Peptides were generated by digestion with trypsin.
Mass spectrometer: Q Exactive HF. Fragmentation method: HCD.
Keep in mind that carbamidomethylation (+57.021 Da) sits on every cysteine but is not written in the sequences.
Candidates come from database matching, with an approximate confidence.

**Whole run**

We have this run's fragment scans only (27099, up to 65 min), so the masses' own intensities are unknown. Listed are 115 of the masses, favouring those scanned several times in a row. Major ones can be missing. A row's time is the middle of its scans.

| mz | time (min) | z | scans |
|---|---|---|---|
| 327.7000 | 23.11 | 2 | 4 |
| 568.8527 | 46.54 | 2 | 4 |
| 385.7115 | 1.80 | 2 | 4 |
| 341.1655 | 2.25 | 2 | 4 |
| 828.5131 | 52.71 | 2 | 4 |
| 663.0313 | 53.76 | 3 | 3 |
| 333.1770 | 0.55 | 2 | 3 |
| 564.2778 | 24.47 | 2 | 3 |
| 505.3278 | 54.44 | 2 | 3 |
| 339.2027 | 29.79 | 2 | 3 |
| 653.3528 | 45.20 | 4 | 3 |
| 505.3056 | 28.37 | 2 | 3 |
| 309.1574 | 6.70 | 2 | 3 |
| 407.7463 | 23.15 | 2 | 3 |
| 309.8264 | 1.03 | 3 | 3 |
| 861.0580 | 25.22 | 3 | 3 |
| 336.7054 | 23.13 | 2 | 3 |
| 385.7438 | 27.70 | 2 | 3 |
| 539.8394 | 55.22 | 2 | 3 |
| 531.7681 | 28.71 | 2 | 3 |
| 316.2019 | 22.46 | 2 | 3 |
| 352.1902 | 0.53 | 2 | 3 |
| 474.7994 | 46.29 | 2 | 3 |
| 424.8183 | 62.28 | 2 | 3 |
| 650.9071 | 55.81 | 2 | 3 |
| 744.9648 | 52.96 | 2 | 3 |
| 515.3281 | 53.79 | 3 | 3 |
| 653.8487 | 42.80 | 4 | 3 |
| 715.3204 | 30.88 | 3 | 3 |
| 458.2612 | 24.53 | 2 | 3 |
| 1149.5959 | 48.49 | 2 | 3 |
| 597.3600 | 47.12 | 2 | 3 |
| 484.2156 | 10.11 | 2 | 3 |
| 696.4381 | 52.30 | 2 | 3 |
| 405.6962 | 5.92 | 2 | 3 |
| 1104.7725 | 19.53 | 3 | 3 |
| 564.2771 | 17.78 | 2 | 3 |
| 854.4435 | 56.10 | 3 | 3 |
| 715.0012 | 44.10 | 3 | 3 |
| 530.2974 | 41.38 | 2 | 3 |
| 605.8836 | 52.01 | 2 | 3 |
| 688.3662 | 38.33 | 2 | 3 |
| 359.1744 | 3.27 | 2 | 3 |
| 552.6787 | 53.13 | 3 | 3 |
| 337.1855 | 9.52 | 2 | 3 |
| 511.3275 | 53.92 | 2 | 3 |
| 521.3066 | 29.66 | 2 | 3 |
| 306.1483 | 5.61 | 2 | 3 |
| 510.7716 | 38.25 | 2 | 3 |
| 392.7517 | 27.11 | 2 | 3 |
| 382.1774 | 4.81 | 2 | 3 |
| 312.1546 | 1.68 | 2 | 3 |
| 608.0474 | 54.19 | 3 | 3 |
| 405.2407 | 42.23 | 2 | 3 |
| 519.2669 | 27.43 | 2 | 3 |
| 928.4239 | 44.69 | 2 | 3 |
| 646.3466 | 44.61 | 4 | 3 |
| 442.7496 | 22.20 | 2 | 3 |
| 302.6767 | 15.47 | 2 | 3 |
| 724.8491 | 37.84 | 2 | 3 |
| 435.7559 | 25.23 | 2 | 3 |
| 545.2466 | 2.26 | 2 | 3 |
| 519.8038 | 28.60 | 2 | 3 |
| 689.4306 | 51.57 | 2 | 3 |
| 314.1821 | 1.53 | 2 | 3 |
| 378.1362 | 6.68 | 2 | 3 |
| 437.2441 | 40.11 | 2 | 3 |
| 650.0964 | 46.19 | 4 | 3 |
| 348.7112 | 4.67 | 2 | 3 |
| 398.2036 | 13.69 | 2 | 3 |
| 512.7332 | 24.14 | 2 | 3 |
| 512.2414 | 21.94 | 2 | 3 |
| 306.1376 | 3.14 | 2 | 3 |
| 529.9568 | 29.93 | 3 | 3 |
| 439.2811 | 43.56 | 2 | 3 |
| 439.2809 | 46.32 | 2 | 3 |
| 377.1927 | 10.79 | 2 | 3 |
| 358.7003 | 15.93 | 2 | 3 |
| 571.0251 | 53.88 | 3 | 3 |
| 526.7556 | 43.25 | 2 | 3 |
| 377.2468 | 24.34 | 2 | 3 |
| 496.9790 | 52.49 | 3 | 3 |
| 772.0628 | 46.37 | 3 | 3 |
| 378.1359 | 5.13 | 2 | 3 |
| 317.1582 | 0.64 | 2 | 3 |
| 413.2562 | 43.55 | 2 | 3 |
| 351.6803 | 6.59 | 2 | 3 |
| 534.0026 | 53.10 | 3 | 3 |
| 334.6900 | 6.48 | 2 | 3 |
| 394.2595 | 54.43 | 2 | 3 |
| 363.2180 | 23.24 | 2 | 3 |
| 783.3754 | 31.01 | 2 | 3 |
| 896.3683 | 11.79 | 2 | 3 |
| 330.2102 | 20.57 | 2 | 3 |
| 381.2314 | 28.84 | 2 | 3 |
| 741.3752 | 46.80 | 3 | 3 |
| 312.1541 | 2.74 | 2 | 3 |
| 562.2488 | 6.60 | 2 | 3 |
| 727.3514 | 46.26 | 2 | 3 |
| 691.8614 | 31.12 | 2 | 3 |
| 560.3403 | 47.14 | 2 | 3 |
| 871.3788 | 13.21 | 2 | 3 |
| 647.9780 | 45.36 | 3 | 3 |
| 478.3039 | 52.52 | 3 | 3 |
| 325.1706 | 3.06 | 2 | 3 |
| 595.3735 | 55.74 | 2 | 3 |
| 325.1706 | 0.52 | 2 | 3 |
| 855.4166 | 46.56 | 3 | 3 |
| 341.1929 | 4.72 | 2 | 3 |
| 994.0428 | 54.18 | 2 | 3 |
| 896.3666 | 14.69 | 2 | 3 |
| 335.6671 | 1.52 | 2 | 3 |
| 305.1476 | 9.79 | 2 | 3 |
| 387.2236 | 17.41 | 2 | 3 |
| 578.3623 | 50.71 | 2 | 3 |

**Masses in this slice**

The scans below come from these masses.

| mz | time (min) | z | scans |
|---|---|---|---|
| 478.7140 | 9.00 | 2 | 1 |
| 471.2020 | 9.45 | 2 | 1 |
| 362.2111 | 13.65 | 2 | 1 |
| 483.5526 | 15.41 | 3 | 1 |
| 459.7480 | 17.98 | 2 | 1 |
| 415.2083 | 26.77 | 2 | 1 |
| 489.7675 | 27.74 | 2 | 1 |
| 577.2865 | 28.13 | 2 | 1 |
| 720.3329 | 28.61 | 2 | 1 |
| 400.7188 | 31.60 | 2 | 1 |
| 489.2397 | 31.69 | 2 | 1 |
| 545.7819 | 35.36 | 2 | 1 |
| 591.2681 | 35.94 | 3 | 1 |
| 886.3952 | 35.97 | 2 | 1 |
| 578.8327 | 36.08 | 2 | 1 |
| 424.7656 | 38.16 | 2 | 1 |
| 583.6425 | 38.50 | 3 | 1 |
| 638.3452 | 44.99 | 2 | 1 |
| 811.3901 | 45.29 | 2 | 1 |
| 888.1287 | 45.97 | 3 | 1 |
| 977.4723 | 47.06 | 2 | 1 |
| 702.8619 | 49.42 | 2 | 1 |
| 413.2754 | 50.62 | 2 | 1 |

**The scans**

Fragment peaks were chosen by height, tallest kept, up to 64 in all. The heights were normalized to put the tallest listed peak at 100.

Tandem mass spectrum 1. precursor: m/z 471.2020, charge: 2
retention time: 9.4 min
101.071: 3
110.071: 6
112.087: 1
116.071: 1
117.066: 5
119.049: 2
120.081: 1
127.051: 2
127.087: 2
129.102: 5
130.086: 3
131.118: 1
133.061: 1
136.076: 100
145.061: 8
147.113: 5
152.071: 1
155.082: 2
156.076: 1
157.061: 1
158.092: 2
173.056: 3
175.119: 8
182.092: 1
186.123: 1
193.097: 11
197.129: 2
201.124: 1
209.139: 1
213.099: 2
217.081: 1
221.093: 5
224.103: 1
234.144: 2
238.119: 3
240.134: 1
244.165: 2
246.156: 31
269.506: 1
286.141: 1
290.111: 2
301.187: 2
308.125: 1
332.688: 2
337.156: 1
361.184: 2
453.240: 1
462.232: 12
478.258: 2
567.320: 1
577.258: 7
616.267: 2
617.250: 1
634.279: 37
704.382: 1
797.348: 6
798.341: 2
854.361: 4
Explained peaks:
y1 +R 175.119
y2 +A 246.156
y3 +D 361.184
y4 +T 462.232
y5 +D 577.258
y6 +G 634.279
y7 +Y 797.348
y8 +G 854.361
b2 +SG 145.061
b3 +Y 308.125
y1-NH3 158.092
y6-H2O 616.267
y6-NH3 617.250
b2-H2O 127.051
b3-H2O 290.111
a2 117.066
internal-GD 173.056
internal-GY-CO 193.097
internal-DT 217.081
internal-GY 221.093
Imm-R-NH3 112.087
Imm-Y 136.076
Suggested sequence: SGYGDTDAR
ID confidence: 99%

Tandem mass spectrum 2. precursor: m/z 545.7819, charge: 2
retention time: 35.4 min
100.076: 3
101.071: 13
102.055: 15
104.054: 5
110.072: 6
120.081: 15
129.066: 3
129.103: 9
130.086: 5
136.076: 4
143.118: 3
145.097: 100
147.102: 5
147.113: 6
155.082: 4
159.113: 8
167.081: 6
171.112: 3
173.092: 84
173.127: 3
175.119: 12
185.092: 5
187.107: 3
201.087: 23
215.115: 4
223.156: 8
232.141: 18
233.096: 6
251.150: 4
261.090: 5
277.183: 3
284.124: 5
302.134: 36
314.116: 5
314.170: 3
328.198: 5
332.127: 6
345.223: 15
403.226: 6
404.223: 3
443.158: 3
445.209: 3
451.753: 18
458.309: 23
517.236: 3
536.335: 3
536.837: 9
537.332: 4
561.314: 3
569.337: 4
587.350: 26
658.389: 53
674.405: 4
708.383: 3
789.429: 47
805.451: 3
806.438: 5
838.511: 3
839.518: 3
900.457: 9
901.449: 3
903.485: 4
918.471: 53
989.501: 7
Explained peaks:
y1 +R 175.119
y2 +G 232.141
y3 +L 345.223
y4 +I 458.309
y5 +E 587.350
y6 +A 658.389
y7 +M 789.429
y8 +E 918.471
y9 +A 989.501
b2 +TA 173.092
b3 +E 302.134
y2-NH3 215.115
y3-NH3 328.198
y5-H2O 569.337
y8-H2O 900.457
y8-NH3 901.449
b2-H2O 155.082
b3-H2O 284.124
a2 145.097
internal-LG-CO 143.118
internal-LG 171.112
internal-AE 201.087
internal-EM-CO 233.096
internal-EM 261.090
internal-AEM-H2O 314.116
internal-AEI 314.170
internal-AEM 332.127
internal-MAEI 445.209
Imm-E 102.055
Imm-M 104.054
Suggested sequence: TAEMAEILGR
ID confidence: 99%

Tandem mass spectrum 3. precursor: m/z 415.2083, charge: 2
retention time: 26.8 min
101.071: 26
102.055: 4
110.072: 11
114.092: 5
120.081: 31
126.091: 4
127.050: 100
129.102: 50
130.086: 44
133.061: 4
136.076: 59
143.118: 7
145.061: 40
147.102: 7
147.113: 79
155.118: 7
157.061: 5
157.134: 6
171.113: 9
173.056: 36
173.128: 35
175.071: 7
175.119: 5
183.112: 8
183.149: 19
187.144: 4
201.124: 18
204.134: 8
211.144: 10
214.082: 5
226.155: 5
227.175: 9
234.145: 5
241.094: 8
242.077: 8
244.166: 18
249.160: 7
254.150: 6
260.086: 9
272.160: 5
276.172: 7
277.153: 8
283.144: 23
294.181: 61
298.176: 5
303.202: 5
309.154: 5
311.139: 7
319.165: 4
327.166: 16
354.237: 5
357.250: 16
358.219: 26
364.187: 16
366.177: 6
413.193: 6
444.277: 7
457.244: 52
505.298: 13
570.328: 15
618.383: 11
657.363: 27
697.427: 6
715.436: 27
Explained peaks:
y1 +K 147.113
y2 +F 294.181
y3 +Y 457.244
y4 +L 570.328
y5 +S 657.363
b2 +GD 173.056
b3 +S 260.086
y1-H2O 129.102
y1-NH3 130.086
y2-H2O 276.172
y2-NH3 277.153
b3-H2O 242.077
a2 145.061
internal-SL-CO 173.128
internal-SL-H2O 183.112
internal-SL 201.124
internal-YF-CO 283.144
internal-YF 311.139
internal-SLY 364.187
Imm-F 120.081
Imm-Y 136.076
Suggested sequence: GDSLYFK
ID confidence: 95%

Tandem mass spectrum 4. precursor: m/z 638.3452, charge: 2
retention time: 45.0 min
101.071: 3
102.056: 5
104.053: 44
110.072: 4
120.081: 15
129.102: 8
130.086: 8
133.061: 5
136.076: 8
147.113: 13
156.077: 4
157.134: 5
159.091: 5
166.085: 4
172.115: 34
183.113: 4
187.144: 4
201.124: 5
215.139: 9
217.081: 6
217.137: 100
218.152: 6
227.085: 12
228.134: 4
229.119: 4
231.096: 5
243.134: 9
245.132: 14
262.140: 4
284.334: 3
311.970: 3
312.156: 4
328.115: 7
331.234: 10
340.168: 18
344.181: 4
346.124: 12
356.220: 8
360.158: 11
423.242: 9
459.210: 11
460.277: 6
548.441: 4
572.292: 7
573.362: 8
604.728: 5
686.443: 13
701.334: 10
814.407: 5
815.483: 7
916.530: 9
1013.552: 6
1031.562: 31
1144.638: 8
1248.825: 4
Explained peaks:
y1 +K 147.113
y2 +A 218.152
y3 +I 331.234
y4 +E 460.277
y5 +I 573.362
y6 +I 686.443
y7 +E 815.483
y8 +T 916.530
y9 +D 1031.562
y10 +L 1144.638
b2 +ML 245.132
b3 +D 360.158
y1-H2O 129.102
y1-NH3 130.086
y2-NH3 201.124
y9-H2O 1013.552
a2 217.137
internal-EI-CO 215.139
internal-DT 217.081
internal-LD 229.119
internal-TE 231.096
internal-EI 243.134
internal-DTE-H2O 328.115
internal-TEI 344.181
internal-DTE 346.124
internal-EII 356.220
internal-LDTE 459.210
Imm-E 102.056
Imm-M 104.053
Suggested sequence: MLDTEIIEIAK
ID confidence: 99%

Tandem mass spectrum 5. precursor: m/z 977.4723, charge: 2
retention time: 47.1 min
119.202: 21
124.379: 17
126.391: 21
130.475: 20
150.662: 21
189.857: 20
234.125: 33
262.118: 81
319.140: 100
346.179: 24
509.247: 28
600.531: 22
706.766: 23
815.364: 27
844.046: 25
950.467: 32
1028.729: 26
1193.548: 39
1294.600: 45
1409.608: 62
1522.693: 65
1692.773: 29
Explained peaks:
y3 +NGR 346.179
y4 +Y 509.247
y8 950.467
y10 +NE 1193.548
y11 +T 1294.600
y12 +D 1409.608
y13 +L 1522.693
b2 +NF 262.118
b3 +G 319.140
a2 234.125
Suggested sequence: NFGLLDTNENVDIYNGR
ID confidence: 99%

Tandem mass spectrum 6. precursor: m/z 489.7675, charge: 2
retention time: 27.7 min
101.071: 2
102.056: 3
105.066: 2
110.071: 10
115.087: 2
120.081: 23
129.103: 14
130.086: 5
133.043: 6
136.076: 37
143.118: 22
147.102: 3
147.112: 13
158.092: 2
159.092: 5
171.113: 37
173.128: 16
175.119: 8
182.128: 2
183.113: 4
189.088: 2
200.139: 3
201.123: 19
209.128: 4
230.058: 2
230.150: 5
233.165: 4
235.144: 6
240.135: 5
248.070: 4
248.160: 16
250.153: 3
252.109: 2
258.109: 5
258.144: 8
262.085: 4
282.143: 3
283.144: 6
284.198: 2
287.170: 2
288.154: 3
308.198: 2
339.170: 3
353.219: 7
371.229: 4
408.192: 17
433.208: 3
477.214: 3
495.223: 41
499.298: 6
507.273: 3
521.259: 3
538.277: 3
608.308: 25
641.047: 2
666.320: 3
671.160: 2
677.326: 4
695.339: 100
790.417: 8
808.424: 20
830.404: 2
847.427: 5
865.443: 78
Explained peaks:
y1 +K 147.112
y2 +T 248.160
y3 +C 408.192
y4 +S 495.223
y5 +L 608.308
y6 +S 695.339
y7 +I 808.424
y8 +G 865.443
b2 +IG 171.113
b3 +I 284.198
b4 +S 371.229
y1-H2O 129.103
y1-NH3 130.086
y2-H2O 230.150
y4-H2O 477.214
y6-H2O 677.326
y6-H2O++ 339.170
y7-H2O 790.417
y8-H2O 847.427
b4-H2O 353.219
a2 143.118
internal-IS-CO 173.128
internal-IS-H2O 183.113
internal-IS 201.123
internal-SC-H2O 230.058
internal-GIS-H2O 240.135
internal-SC 248.070
internal-GIS 258.144
internal-CT 262.085
internal-SLS 288.154
Imm-C(cam) 133.043
Suggested sequence: IGISLSCTK
ID confidence: 99%

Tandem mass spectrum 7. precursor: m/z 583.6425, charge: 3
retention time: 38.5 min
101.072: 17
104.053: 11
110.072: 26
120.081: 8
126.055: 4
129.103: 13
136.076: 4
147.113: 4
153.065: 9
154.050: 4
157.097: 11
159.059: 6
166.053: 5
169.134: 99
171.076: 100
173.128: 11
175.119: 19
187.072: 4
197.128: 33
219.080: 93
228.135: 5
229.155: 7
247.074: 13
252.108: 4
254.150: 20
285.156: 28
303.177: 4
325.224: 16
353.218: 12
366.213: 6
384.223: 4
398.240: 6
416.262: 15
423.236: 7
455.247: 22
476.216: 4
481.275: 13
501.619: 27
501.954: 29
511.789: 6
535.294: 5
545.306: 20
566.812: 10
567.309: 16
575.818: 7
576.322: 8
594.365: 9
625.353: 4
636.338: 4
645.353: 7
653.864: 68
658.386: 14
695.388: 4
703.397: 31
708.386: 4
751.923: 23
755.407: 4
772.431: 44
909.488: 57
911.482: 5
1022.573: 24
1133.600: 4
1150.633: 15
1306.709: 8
Explained peaks:
y1 +R 175.119
y2 +Q 303.177
y3 +L 416.262
y4 +E 545.306
y5 +I 658.386
y6 +N 772.431
y7 +H 909.488
y7++ 455.247
y8 +I 1022.573
y8++ 511.789
y9 +Q 1150.633
y9++ 575.818
y10++ +V 625.353
y11 +G 1306.709
y11++ 653.864
y12++ +V 703.397
y13++ +P 751.923
y13+++ 501.619
b2 +DM 247.074
y6-NH3 755.407
y9-NH3 1133.600
y9-H2O++ 566.812
y9-NH3++ 567.309
y11-NH3++ 645.353
a2 219.080
internal-VG-CO 129.103
internal-VG 157.097
internal-PV-CO 169.134
internal-PV 197.128
internal-VQ 228.135
internal-HN 252.108
internal-PVG 254.150
internal-GVQ 285.156
internal-PVGV 353.218
internal-VGVQ 384.223
internal-GVQI 398.240
internal-PVGVQ 481.275
Imm-Q 101.072
Imm-M 104.053
Imm-H 110.072
y13+++ isotope 501.954
y9++ isotope 576.322
Suggested sequence: DMPVGVQIHNIELQR
ID confidence: 99%

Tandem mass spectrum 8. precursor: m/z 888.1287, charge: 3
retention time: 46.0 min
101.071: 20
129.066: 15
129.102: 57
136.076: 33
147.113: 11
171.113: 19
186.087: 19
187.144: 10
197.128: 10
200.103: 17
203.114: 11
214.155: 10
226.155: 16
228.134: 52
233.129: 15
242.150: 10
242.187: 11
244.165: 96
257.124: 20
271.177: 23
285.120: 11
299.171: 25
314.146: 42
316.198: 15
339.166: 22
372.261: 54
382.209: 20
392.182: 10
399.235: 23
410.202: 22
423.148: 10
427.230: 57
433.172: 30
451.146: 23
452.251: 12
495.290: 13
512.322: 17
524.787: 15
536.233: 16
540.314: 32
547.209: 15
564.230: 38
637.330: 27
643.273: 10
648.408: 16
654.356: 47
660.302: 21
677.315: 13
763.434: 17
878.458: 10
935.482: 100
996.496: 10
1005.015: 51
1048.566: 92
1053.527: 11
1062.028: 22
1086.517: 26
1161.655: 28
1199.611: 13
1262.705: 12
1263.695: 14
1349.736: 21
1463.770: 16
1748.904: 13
Explained peaks:
y1 +K 147.113
y2 +P 244.165
y3 +K 372.261
y5 +YI 648.408
y6 +D 763.434
y7 +D 878.458
y8 +G 935.482
y9 +I 1048.566
y9++ 524.787
y10 +I 1161.655
y11 +T 1262.705
y12 +S 1349.736
y13 +N 1463.770
y16 +GDL 1748.904
y18++ +PY 1005.015
y19++ +N 1062.028
b2 +IG 171.113
b3 +G 228.134
b4 +A 299.171
b5 +Q 427.230
b6 +I 540.314
b7 +N 654.356
b11 1086.517
b12 +L 1199.611
y1-H2O 129.102
y2-H2O 226.155
y5-NH3++ 316.198
y18-NH3++ 996.496
y19-NH3++ 1053.527
b5-NH3 410.202
b7-NH3 637.330
a4 271.177
a5 399.235
a6 512.322
internal-GA 129.066
internal-GGA 186.087
internal-AQ 200.103
internal-QI-CO 214.155
internal-QI 242.150
internal-IK 242.187
internal-GAQ 257.124
internal-GGAQ 314.146
internal-DYI 392.182
internal-PYGD 433.172
internal-GDDY 451.146
internal-PYGDLN 660.302
Imm-Q 101.071
Imm-Y 136.076
Suggested sequence: IGGAQINPYGDLNSTIIGDDYIKPK
ID confidence: 99%

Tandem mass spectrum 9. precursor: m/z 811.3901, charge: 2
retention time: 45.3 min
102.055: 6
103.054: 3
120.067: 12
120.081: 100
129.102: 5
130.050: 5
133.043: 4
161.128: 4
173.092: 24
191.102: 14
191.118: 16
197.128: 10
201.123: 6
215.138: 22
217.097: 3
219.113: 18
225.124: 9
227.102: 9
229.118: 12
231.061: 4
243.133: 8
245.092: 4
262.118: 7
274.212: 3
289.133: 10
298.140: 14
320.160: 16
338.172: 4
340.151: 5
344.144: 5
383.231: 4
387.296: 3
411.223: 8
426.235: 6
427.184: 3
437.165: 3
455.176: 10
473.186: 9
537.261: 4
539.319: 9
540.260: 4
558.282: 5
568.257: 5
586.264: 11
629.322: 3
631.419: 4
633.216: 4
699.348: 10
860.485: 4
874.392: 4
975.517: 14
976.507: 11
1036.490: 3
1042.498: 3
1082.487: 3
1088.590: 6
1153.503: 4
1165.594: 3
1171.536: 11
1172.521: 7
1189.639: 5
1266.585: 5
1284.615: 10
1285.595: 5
Explained peaks:
y1 +T 120.067
y2 +A 191.102
y3 +F 338.172
b2 +EL 243.133
b4 +DD 473.186
b5 +I 586.264
b7 +CK 874.392
b10 +PEA 1171.536
b11 +I 1284.615
y2-H2O 173.092
y3-H2O 320.160
b2-H2O 225.124
b3-H2O 340.151
b4-H2O 455.176
b5-H2O 568.257
b9-H2O 1082.487
b10-H2O 1153.503
b11-H2O 1266.585
a1 102.055
a2 215.138
internal-FA-CO 191.118
internal-LD-CO 201.123
internal-FA 219.113
internal-PE 227.102
internal-LD 229.118
internal-DD 231.061
internal-CK 289.133
internal-PEA 298.140
internal-LDD 344.144
internal-PEAI 411.223
internal-KPEA 426.235
Imm-F 120.081
Imm-C(cam) 133.043
Suggested sequence: ELDDICKPEAIFAT
ID confidence: 99%

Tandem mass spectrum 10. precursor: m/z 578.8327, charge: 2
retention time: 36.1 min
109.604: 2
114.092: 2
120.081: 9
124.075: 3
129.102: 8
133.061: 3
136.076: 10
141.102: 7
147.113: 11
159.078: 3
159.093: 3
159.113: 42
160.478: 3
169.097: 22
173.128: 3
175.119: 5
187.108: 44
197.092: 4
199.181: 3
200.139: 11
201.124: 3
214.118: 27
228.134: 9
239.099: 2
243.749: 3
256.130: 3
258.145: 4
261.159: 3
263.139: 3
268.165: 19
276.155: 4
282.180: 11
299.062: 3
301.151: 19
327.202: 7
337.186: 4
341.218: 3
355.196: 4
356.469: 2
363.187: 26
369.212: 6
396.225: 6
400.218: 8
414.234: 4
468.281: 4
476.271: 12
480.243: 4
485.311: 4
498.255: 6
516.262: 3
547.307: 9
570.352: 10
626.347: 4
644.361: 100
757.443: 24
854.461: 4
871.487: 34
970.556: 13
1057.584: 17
Explained peaks:
y1 +K 147.113
y2 +E 276.155
y3 +S 363.187
y4 +L 476.271
y5 +A 547.307
y6 +P 644.361
y7 +L 757.443
y8 +N 871.487
y9 +V 970.556
y10 +S 1057.584
b2 +VS 187.108
b4 +VN 400.218
y1-H2O 129.102
y2-H2O 258.145
y6-H2O 626.347
y8-NH3 854.461
b2-H2O 169.097
b3-H2O 268.165
a2 159.113
internal-LS-CO 173.128
internal-NL-CO 200.139
internal-LS 201.124
internal-VN 214.118
internal-NL 228.134
internal-LPA 282.180
internal-SVN 301.151
internal-VNL 327.202
internal-PALS 369.212
internal-NLPA 396.225
internal-SVNL 414.234
internal-PALSE 498.255
Suggested sequence: VSVNLPALSEK
ID confidence: 99%

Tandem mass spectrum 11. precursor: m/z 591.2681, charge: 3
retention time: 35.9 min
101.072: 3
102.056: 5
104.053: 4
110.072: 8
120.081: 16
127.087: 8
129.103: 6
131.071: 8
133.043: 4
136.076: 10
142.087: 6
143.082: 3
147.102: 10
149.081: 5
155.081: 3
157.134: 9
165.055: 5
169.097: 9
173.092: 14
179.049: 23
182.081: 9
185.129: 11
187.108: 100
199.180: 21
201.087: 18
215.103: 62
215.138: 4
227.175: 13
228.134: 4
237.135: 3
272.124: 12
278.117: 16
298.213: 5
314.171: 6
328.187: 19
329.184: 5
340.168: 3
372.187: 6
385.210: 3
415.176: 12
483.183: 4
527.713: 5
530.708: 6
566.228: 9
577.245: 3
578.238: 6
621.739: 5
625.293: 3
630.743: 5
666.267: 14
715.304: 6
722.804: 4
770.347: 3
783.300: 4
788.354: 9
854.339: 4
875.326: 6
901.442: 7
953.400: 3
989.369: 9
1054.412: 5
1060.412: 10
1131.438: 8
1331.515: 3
Explained peaks:
y1 +C 179.049
y2 +V 278.117
y3 +H 415.176
y4 +Y 578.238
y5 +H 715.304
y6 +C 875.326
y7 +N 989.369
y8 +A 1060.412
y8++ 530.708
y9 +A 1131.438
y9++ 566.228
y10++ +E 630.743
y11 +A 1331.515
y11++ 666.267
y12++ +L 722.804
b2 +DV 215.103
b3 +L 328.187
y10-H2O++ 621.739
y13-H2O++ 770.347
a2 187.108
internal-AA 143.082
internal-LA-CO 157.134
internal-AE-CO 173.092
internal-LA 185.129
internal-LL-CO 199.180
internal-AE 201.087
internal-LL 227.175
internal-HV 237.135
internal-AEA 272.124
internal-LLA 298.213
internal-LAE 314.171
internal-LAEA 385.210
Imm-E 102.056
Imm-H 110.072
Imm-C(cam) 133.043
Imm-Y 136.076
Suggested sequence: DVLLAEAANCHYHVC
ID confidence: 99%

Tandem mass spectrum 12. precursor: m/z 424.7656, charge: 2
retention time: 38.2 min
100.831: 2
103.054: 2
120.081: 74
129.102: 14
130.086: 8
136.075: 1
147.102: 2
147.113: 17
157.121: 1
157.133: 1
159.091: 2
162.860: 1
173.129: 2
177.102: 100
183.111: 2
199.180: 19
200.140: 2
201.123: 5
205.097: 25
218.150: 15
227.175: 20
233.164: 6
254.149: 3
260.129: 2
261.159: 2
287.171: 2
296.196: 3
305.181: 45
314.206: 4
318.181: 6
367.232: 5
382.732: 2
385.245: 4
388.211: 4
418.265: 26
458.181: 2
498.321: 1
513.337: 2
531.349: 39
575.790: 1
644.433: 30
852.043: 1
Explained peaks:
y1 +K 147.113
y2 +A 218.150
y3 +S 305.181
y4 +I 418.265
y5 +L 531.349
y6 +I 644.433
b2 +GF 205.097
b3 +I 318.181
y1-H2O 129.102
y1-NH3 130.086
y2-H2O 200.140
y2-NH3 201.123
y3-H2O 287.171
y5-H2O 513.337
y6-NH3++ 314.206
a2 177.102
internal-IL-CO 199.180
internal-IL 227.175
internal-FI-CO 233.164
internal-FI 261.159
internal-LISA 385.245
Imm-F 120.081
Suggested sequence: GFILISAK
ID confidence: 99%

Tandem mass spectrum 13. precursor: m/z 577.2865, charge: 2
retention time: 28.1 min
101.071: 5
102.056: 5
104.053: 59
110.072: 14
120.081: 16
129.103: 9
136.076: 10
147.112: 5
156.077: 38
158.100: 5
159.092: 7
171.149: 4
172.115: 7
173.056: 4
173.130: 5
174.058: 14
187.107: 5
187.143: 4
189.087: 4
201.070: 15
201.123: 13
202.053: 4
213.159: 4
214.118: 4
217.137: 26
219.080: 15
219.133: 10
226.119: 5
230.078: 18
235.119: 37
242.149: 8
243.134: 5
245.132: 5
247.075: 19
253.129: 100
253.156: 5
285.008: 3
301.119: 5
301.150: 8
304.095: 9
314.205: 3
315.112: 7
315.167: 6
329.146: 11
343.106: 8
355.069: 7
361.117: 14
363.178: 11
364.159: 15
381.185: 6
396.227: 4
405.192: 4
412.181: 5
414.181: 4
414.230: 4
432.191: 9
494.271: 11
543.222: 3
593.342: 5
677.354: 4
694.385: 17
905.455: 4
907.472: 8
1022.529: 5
Explained peaks:
y1 +H 156.077
y2 +P 253.129
y3 +Q 381.185
y4 +L 494.271
y5 +V 593.342
y6 +T 694.385
y10 1022.529
b2 +MD 247.075
b3 +G 304.095
b4 +G 361.117
y2-H2O 235.119
y3-H2O 363.178
y3-NH3 364.159
y6-NH3 677.354
b4-H2O 343.106
b6-H2O 543.222
a2 219.080
internal-DG 173.056
internal-VT-CO 173.130
internal-VT 201.123
internal-VL 213.159
internal-GGV 214.118
internal-QP 226.119
internal-DGG 230.078
internal-LQ 242.149
internal-TVL 314.205
internal-GGVT 315.167
internal-DGGV 329.146
Imm-Q 101.071
Imm-M 104.053
Imm-H 110.072
Suggested sequence: MDGGVTVLQPH
ID confidence: 99%

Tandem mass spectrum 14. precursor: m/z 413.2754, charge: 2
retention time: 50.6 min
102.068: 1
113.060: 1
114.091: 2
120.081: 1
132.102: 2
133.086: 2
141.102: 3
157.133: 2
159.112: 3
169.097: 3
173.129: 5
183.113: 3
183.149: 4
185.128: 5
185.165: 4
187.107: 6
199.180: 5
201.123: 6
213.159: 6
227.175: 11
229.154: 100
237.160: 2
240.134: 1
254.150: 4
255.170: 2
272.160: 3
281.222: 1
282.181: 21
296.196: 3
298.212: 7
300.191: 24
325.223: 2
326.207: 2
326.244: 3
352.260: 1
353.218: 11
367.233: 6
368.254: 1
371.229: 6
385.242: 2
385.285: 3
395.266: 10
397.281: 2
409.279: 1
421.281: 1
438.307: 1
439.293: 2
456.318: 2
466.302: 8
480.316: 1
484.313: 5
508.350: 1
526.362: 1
Explained peaks:
y1 +L 132.102
y2 +P 229.154
b2 +IS 201.123
b3 +V 300.191
b5 +IL 526.362
y1-H2O 114.091
b2-H2O 183.113
b3-H2O 282.181
b4-H2O 395.266
b5-H2O 508.350
a2 173.129
internal-AP-CO 141.102
internal-LA-CO 157.133
internal-SV-CO 159.112
internal-AP 169.097
internal-LA 185.128
internal-VI-CO 185.165
internal-SV 187.107
internal-IL-CO 199.180
internal-VI 213.159
internal-IL 227.175
internal-ILA 298.212
internal-VIL 326.244
internal-VILA 397.281
Suggested sequence: ISVILAPL
ID confidence: 95%

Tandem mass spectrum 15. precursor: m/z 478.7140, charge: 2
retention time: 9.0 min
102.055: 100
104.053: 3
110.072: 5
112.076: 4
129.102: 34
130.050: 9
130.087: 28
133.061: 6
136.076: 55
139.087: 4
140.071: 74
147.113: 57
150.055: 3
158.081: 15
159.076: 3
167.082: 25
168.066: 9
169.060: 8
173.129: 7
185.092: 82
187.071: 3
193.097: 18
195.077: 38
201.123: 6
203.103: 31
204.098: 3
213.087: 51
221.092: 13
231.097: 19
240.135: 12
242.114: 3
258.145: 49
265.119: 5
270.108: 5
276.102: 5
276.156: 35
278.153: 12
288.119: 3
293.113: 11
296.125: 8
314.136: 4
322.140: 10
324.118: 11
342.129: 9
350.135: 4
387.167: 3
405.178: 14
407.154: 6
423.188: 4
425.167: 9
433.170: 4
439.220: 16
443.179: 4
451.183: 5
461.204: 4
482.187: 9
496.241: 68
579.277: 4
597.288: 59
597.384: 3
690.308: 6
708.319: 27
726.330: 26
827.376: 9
Explained peaks:
y1 +K 147.113
y2 +E 276.156
y3 +Y 439.220
y4 +G 496.241
y5 +T 597.288
y6 +E 726.330
y7 +T 827.376
b2 +ET 231.097
y1-H2O 129.102
y1-NH3 130.087
y2-H2O 258.145
y5-H2O 579.277
y6-H2O 708.319
b2-H2O 213.087
b3-H2O 342.129
b4-H2O 443.179
a1 102.055
a2 203.103
internal-TG 159.076
internal-GY-CO 193.097
internal-GY 221.092
internal-YE-CO 265.119
internal-ETG-H2O 270.108
internal-ETG 288.119
internal-YE 293.113
internal-TGY 322.140
internal-GYE 350.135
internal-ETGY 451.183
Imm-Y 136.076
Suggested sequence: ETETGYEK
ID confidence: 99%

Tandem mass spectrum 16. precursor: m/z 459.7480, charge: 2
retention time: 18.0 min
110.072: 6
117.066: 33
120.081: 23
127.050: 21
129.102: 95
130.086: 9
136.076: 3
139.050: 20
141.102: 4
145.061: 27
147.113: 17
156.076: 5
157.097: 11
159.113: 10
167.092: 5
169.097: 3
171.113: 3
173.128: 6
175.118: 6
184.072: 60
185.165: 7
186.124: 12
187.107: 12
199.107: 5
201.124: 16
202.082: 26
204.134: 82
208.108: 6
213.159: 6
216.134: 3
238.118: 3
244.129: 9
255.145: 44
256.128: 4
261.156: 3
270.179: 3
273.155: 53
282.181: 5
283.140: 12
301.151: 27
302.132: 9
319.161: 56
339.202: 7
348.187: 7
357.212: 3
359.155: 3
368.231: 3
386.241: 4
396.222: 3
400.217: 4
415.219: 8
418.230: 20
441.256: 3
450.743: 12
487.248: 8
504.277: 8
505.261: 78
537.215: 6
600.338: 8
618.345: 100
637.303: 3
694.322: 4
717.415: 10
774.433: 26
Explained peaks:
y1 +K 147.113
y2 +G 204.134
y3 +D 319.161
y4 +V 418.230
y5 +S 505.261
y6 +I 618.345
y7 +V 717.415
y8 +G 774.433
b2 +GS 145.061
b3 +G 202.082
b4 +V 301.151
b7 +ISV 600.338
y1-H2O 129.102
y1-NH3 130.086
y2-H2O 186.124
y2-NH3 187.107
y3-NH3 302.132
y4-H2O 400.217
y5-H2O 487.248
y5-H2O++ 244.129
b2-H2O 127.050
b3-H2O 184.072
b4-H2O 283.140
b5-H2O 396.222
a2 117.066
a4 273.155
parent-H2O++ 450.743
internal-GV 157.097
internal-IS-CO 173.128
internal-VI-CO 185.165
internal-IS 201.124
internal-VI 213.159
internal-GVI 270.179
internal-SGVI 357.212
internal-SVDG 359.155
internal-ISVD 415.219
Suggested sequence: GSGVISVDGK
ID confidence: 99%

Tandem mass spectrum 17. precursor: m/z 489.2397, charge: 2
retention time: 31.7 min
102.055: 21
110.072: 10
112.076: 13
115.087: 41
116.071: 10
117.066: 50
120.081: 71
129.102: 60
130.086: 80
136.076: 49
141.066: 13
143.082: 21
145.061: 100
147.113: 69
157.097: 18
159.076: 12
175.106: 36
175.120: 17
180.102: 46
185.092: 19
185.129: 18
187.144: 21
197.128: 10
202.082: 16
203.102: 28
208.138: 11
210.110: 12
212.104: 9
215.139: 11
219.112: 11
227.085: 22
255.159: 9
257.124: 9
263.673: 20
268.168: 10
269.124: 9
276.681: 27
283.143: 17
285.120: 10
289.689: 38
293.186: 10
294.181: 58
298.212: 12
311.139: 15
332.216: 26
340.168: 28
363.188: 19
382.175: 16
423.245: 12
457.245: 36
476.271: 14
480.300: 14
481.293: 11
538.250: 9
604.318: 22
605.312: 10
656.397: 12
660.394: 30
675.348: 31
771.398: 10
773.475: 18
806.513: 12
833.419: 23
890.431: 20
Explained peaks:
y1 +K 147.113
y2 +F 294.181
y3 +Y 457.245
y4 +F 604.318
y5 +A 675.348
y7 +GT 833.419
b2 +SG 145.061
b3 +G 202.082
y1-H2O 129.102
y1-NH3 130.086
b4-H2O 285.120
a2 117.066
internal-GT-H2O 141.066
internal-GT 159.076
internal-AF 219.112
internal-FY-CO 283.143
internal-FY 311.139
internal-AFY 382.175
Imm-F 120.081
Imm-Y 136.076
Suggested sequence: SGGTAFYFK
ID confidence: 99%

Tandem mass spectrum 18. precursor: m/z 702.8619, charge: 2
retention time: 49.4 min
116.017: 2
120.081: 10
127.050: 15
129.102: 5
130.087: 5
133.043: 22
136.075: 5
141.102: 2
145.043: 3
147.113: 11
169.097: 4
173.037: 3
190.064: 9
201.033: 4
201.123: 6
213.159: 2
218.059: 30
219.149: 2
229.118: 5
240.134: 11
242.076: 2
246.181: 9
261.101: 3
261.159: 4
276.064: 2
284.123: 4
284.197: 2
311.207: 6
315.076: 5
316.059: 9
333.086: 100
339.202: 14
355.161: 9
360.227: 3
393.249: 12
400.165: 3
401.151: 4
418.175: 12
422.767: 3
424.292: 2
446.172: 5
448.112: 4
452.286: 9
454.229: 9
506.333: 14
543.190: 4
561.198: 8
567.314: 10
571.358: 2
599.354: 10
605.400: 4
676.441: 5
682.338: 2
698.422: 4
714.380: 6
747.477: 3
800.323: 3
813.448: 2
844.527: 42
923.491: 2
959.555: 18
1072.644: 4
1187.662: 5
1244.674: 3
Explained peaks:
y1 +K 147.113
y2 +V 246.181
y3 +F 393.249
y4 +L 506.333
y5 +V 605.400
y6 +A 676.441
y7 +A 747.477
y8 +P 844.527
y8++ 422.767
y9 +D 959.555
y10 +I 1072.644
y11 +D 1187.662
y12 +G 1244.674
b2 +CG 218.059
b3 +D 333.086
b4 +I 446.172
b5 +D 561.198
b8 +PAA 800.323
y1-H2O 129.102
y1-NH3 130.087
b3-H2O 315.076
b5-H2O 543.190
a1 133.043
a2 190.064
a4 418.175
internal-PA-CO 141.102
internal-PA 169.097
internal-DI-CO 201.123
internal-VL 213.159
internal-DI 229.118
internal-PAA 240.134
internal-LF 261.159
internal-DPA 284.123
internal-AVL 284.197
internal-PAAV 339.202
internal-DPAA 355.161
internal-VLF 360.227
internal-PAAVL 452.286
internal-PAAVLF 599.354
Imm-F 120.081
Suggested sequence: CGDIDPAAVLFVK
ID confidence: 99%

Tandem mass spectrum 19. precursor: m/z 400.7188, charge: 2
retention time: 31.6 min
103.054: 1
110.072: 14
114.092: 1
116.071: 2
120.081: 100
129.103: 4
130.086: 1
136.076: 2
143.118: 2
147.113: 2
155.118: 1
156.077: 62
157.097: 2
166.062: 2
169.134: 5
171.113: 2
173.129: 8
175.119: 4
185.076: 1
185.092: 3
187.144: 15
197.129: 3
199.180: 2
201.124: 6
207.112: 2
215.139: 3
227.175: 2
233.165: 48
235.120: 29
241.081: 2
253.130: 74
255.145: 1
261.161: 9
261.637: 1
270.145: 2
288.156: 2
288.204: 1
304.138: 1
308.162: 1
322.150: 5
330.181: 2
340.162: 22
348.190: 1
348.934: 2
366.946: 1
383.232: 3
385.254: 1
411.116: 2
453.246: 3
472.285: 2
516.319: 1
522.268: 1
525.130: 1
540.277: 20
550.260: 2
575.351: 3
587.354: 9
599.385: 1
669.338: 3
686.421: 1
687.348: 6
Explained peaks:
y1 +H 156.077
y2 +P 253.130
y3 +S 340.162
y4 +I 453.246
y5 +S 540.277
y6 +F 687.348
b2 +LF 261.161
b3 +S 348.190
y2-H2O 235.120
y3-H2O 322.150
y5-H2O 522.268
y5-H2O++ 261.637
y6-H2O 669.338
b3-H2O 330.181
a2 233.165
internal-SP-CO 157.097
internal-SI-CO 173.129
internal-SP 185.092
internal-SI 201.124
internal-SIS-H2O 270.145
internal-SIS 288.156
Imm-H 110.072
Imm-F 120.081
Suggested sequence: LFSISPH
ID confidence: 99%

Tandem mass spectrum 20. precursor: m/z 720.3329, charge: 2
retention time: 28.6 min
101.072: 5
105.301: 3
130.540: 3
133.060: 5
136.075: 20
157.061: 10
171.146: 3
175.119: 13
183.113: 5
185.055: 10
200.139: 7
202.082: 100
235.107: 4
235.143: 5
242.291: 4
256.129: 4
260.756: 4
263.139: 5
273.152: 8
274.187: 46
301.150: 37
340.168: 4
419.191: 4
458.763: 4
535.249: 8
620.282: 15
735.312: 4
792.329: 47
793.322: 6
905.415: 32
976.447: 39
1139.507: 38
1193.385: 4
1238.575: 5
Explained peaks:
y1 +R 175.119
y2 +V 274.187
y5 +CAD 620.282
y6 +D 735.312
y7 +G 792.329
y8 +I 905.415
y9 +A 976.447
y10 +Y 1139.507
y11 +V 1238.575
b2 +SN 202.082
b3 +V 301.150
b5 +YA 535.249
b2-NH3 185.055
a3 273.152
internal-YA 235.107
internal-VY-CO 235.143
internal-VY 263.139
Imm-Y 136.075
Suggested sequence: SNVYAIGDCADVR
ID confidence: 99%

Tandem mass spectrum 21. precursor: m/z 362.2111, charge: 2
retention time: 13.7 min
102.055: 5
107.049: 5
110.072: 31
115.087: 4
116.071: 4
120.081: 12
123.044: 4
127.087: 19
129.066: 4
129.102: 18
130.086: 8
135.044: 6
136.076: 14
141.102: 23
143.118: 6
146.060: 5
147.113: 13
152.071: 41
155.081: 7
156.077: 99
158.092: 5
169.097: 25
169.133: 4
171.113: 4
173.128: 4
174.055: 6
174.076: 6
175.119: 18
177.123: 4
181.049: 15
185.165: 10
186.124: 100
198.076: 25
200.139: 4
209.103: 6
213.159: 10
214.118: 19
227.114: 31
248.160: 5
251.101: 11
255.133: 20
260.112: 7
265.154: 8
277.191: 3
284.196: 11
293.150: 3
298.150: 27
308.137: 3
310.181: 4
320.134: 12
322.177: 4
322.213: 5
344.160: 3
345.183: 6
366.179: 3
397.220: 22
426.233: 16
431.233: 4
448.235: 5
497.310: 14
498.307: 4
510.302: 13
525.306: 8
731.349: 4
Explained peaks:
y1 +H 156.077
y2 +A 227.114
y3 +A 298.150
y4 +V 397.220
y5 +I 510.302
b2 +NV 214.118
b5 +IVA 497.310
y2-H2O 209.103
a2 186.124
internal-VA-CO 143.118
internal-VA 171.113
internal-VI-CO 185.165
internal-VI 213.159
internal-IVA 284.196
Imm-H 110.072
Suggested sequence: NVIVAAH
ID confidence: 98%

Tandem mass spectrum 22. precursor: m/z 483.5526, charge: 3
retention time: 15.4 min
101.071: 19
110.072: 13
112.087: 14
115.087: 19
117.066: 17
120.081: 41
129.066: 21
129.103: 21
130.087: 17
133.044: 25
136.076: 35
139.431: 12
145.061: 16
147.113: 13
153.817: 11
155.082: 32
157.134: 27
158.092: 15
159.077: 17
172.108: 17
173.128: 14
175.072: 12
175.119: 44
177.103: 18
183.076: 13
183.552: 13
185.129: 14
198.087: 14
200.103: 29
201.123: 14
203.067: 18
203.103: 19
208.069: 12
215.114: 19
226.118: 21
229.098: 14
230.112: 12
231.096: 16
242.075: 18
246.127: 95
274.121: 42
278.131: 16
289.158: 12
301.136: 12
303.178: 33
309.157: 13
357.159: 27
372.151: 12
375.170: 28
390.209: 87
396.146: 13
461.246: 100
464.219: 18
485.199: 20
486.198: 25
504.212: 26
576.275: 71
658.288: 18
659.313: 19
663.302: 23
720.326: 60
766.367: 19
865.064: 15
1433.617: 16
Explained peaks:
y1 +R 175.119
y3 +AG 303.178
y4 +S 390.209
y5 +A 461.246
y6 +D 576.275
y7 +S 663.302
y8 +G 720.326
b2 +CL 274.121
b3 +T 375.170
b4 +E 504.212
b6 +PG 658.288
y1-NH3 158.092
y2-NH3 215.114
y11-H2O++ 464.219
b3-H2O 357.159
b4-H2O 486.198
a1 133.044
a2 246.127
internal-GA-CO 101.071
internal-GS-CO 117.066
internal-GA 129.066
internal-GS 145.061
internal-PG 155.082
internal-AS 159.077
internal-SD-CO 175.072
internal-SD 203.067
internal-TE-CO 203.103
internal-PGA 226.118
internal-ASA 230.112
internal-TE 231.096
internal-PGAGSD 485.199
Imm-R-NH3 112.087
Suggested sequence: CLTEPGAGSDASAGR
ID confidence: 99%

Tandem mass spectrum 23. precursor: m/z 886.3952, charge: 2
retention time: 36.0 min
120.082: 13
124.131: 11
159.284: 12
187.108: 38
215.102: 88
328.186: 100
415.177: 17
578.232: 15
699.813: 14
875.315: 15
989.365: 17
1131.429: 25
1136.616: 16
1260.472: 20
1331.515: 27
Same neutral mass as scan 11, in a different charge state and at about the same time. Recurring here: that scan's b2, b3, y3, y4, y6, y7, y9 and y11.
Explained peaks:
y3 +HVC 415.177
y4 +Y 578.232
y6 +CH 875.315
y7 +N 989.365
y9 +AA 1131.429
y10 +E 1260.472
y11 +A 1331.515
b2 +DV 215.102
b3 +L 328.186
a2 187.108
Suggested sequence: DVLLAEAANCHYHVC
ID confidence: 99%

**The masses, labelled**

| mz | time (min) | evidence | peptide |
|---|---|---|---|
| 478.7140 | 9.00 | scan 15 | ETETGYEK |
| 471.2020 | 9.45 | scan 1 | SGYGDTDAR |
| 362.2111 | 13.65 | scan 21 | NVIVAAH |
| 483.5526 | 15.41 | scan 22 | CLTEPGAGSDASAGR |
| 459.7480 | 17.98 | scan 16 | GSGVISVDGK |
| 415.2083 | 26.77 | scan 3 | GDSLYFK |
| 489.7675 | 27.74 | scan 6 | IGISLSCTK |
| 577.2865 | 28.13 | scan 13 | MDGGVTVLQPH |
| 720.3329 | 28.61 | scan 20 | SNVYAIGDCADVR |
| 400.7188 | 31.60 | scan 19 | LFSISPH |
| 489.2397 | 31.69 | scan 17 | SGGTAFYFK |
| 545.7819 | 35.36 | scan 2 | TAEMAEILGR |
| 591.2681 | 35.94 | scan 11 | DVLLAEAANCHYHVC |
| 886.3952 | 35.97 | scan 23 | DVLLAEAANCHYHVC |
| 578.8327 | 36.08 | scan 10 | VSVNLPALSEK |
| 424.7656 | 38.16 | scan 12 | GFILISAK |
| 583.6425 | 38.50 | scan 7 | DMPVGVQIHNIELQR |
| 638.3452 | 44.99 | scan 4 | MLDTEIIEIAK |
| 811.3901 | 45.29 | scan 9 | ELDDICKPEAIFAT |
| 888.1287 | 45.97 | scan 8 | IGGAQINPYGDLNSTIIGDDYIKPK |
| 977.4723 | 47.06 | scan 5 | NFGLLDTNENVDIYNGR |
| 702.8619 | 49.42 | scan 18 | CGDIDPAAVLFVK |
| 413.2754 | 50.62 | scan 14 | ISVILAPL |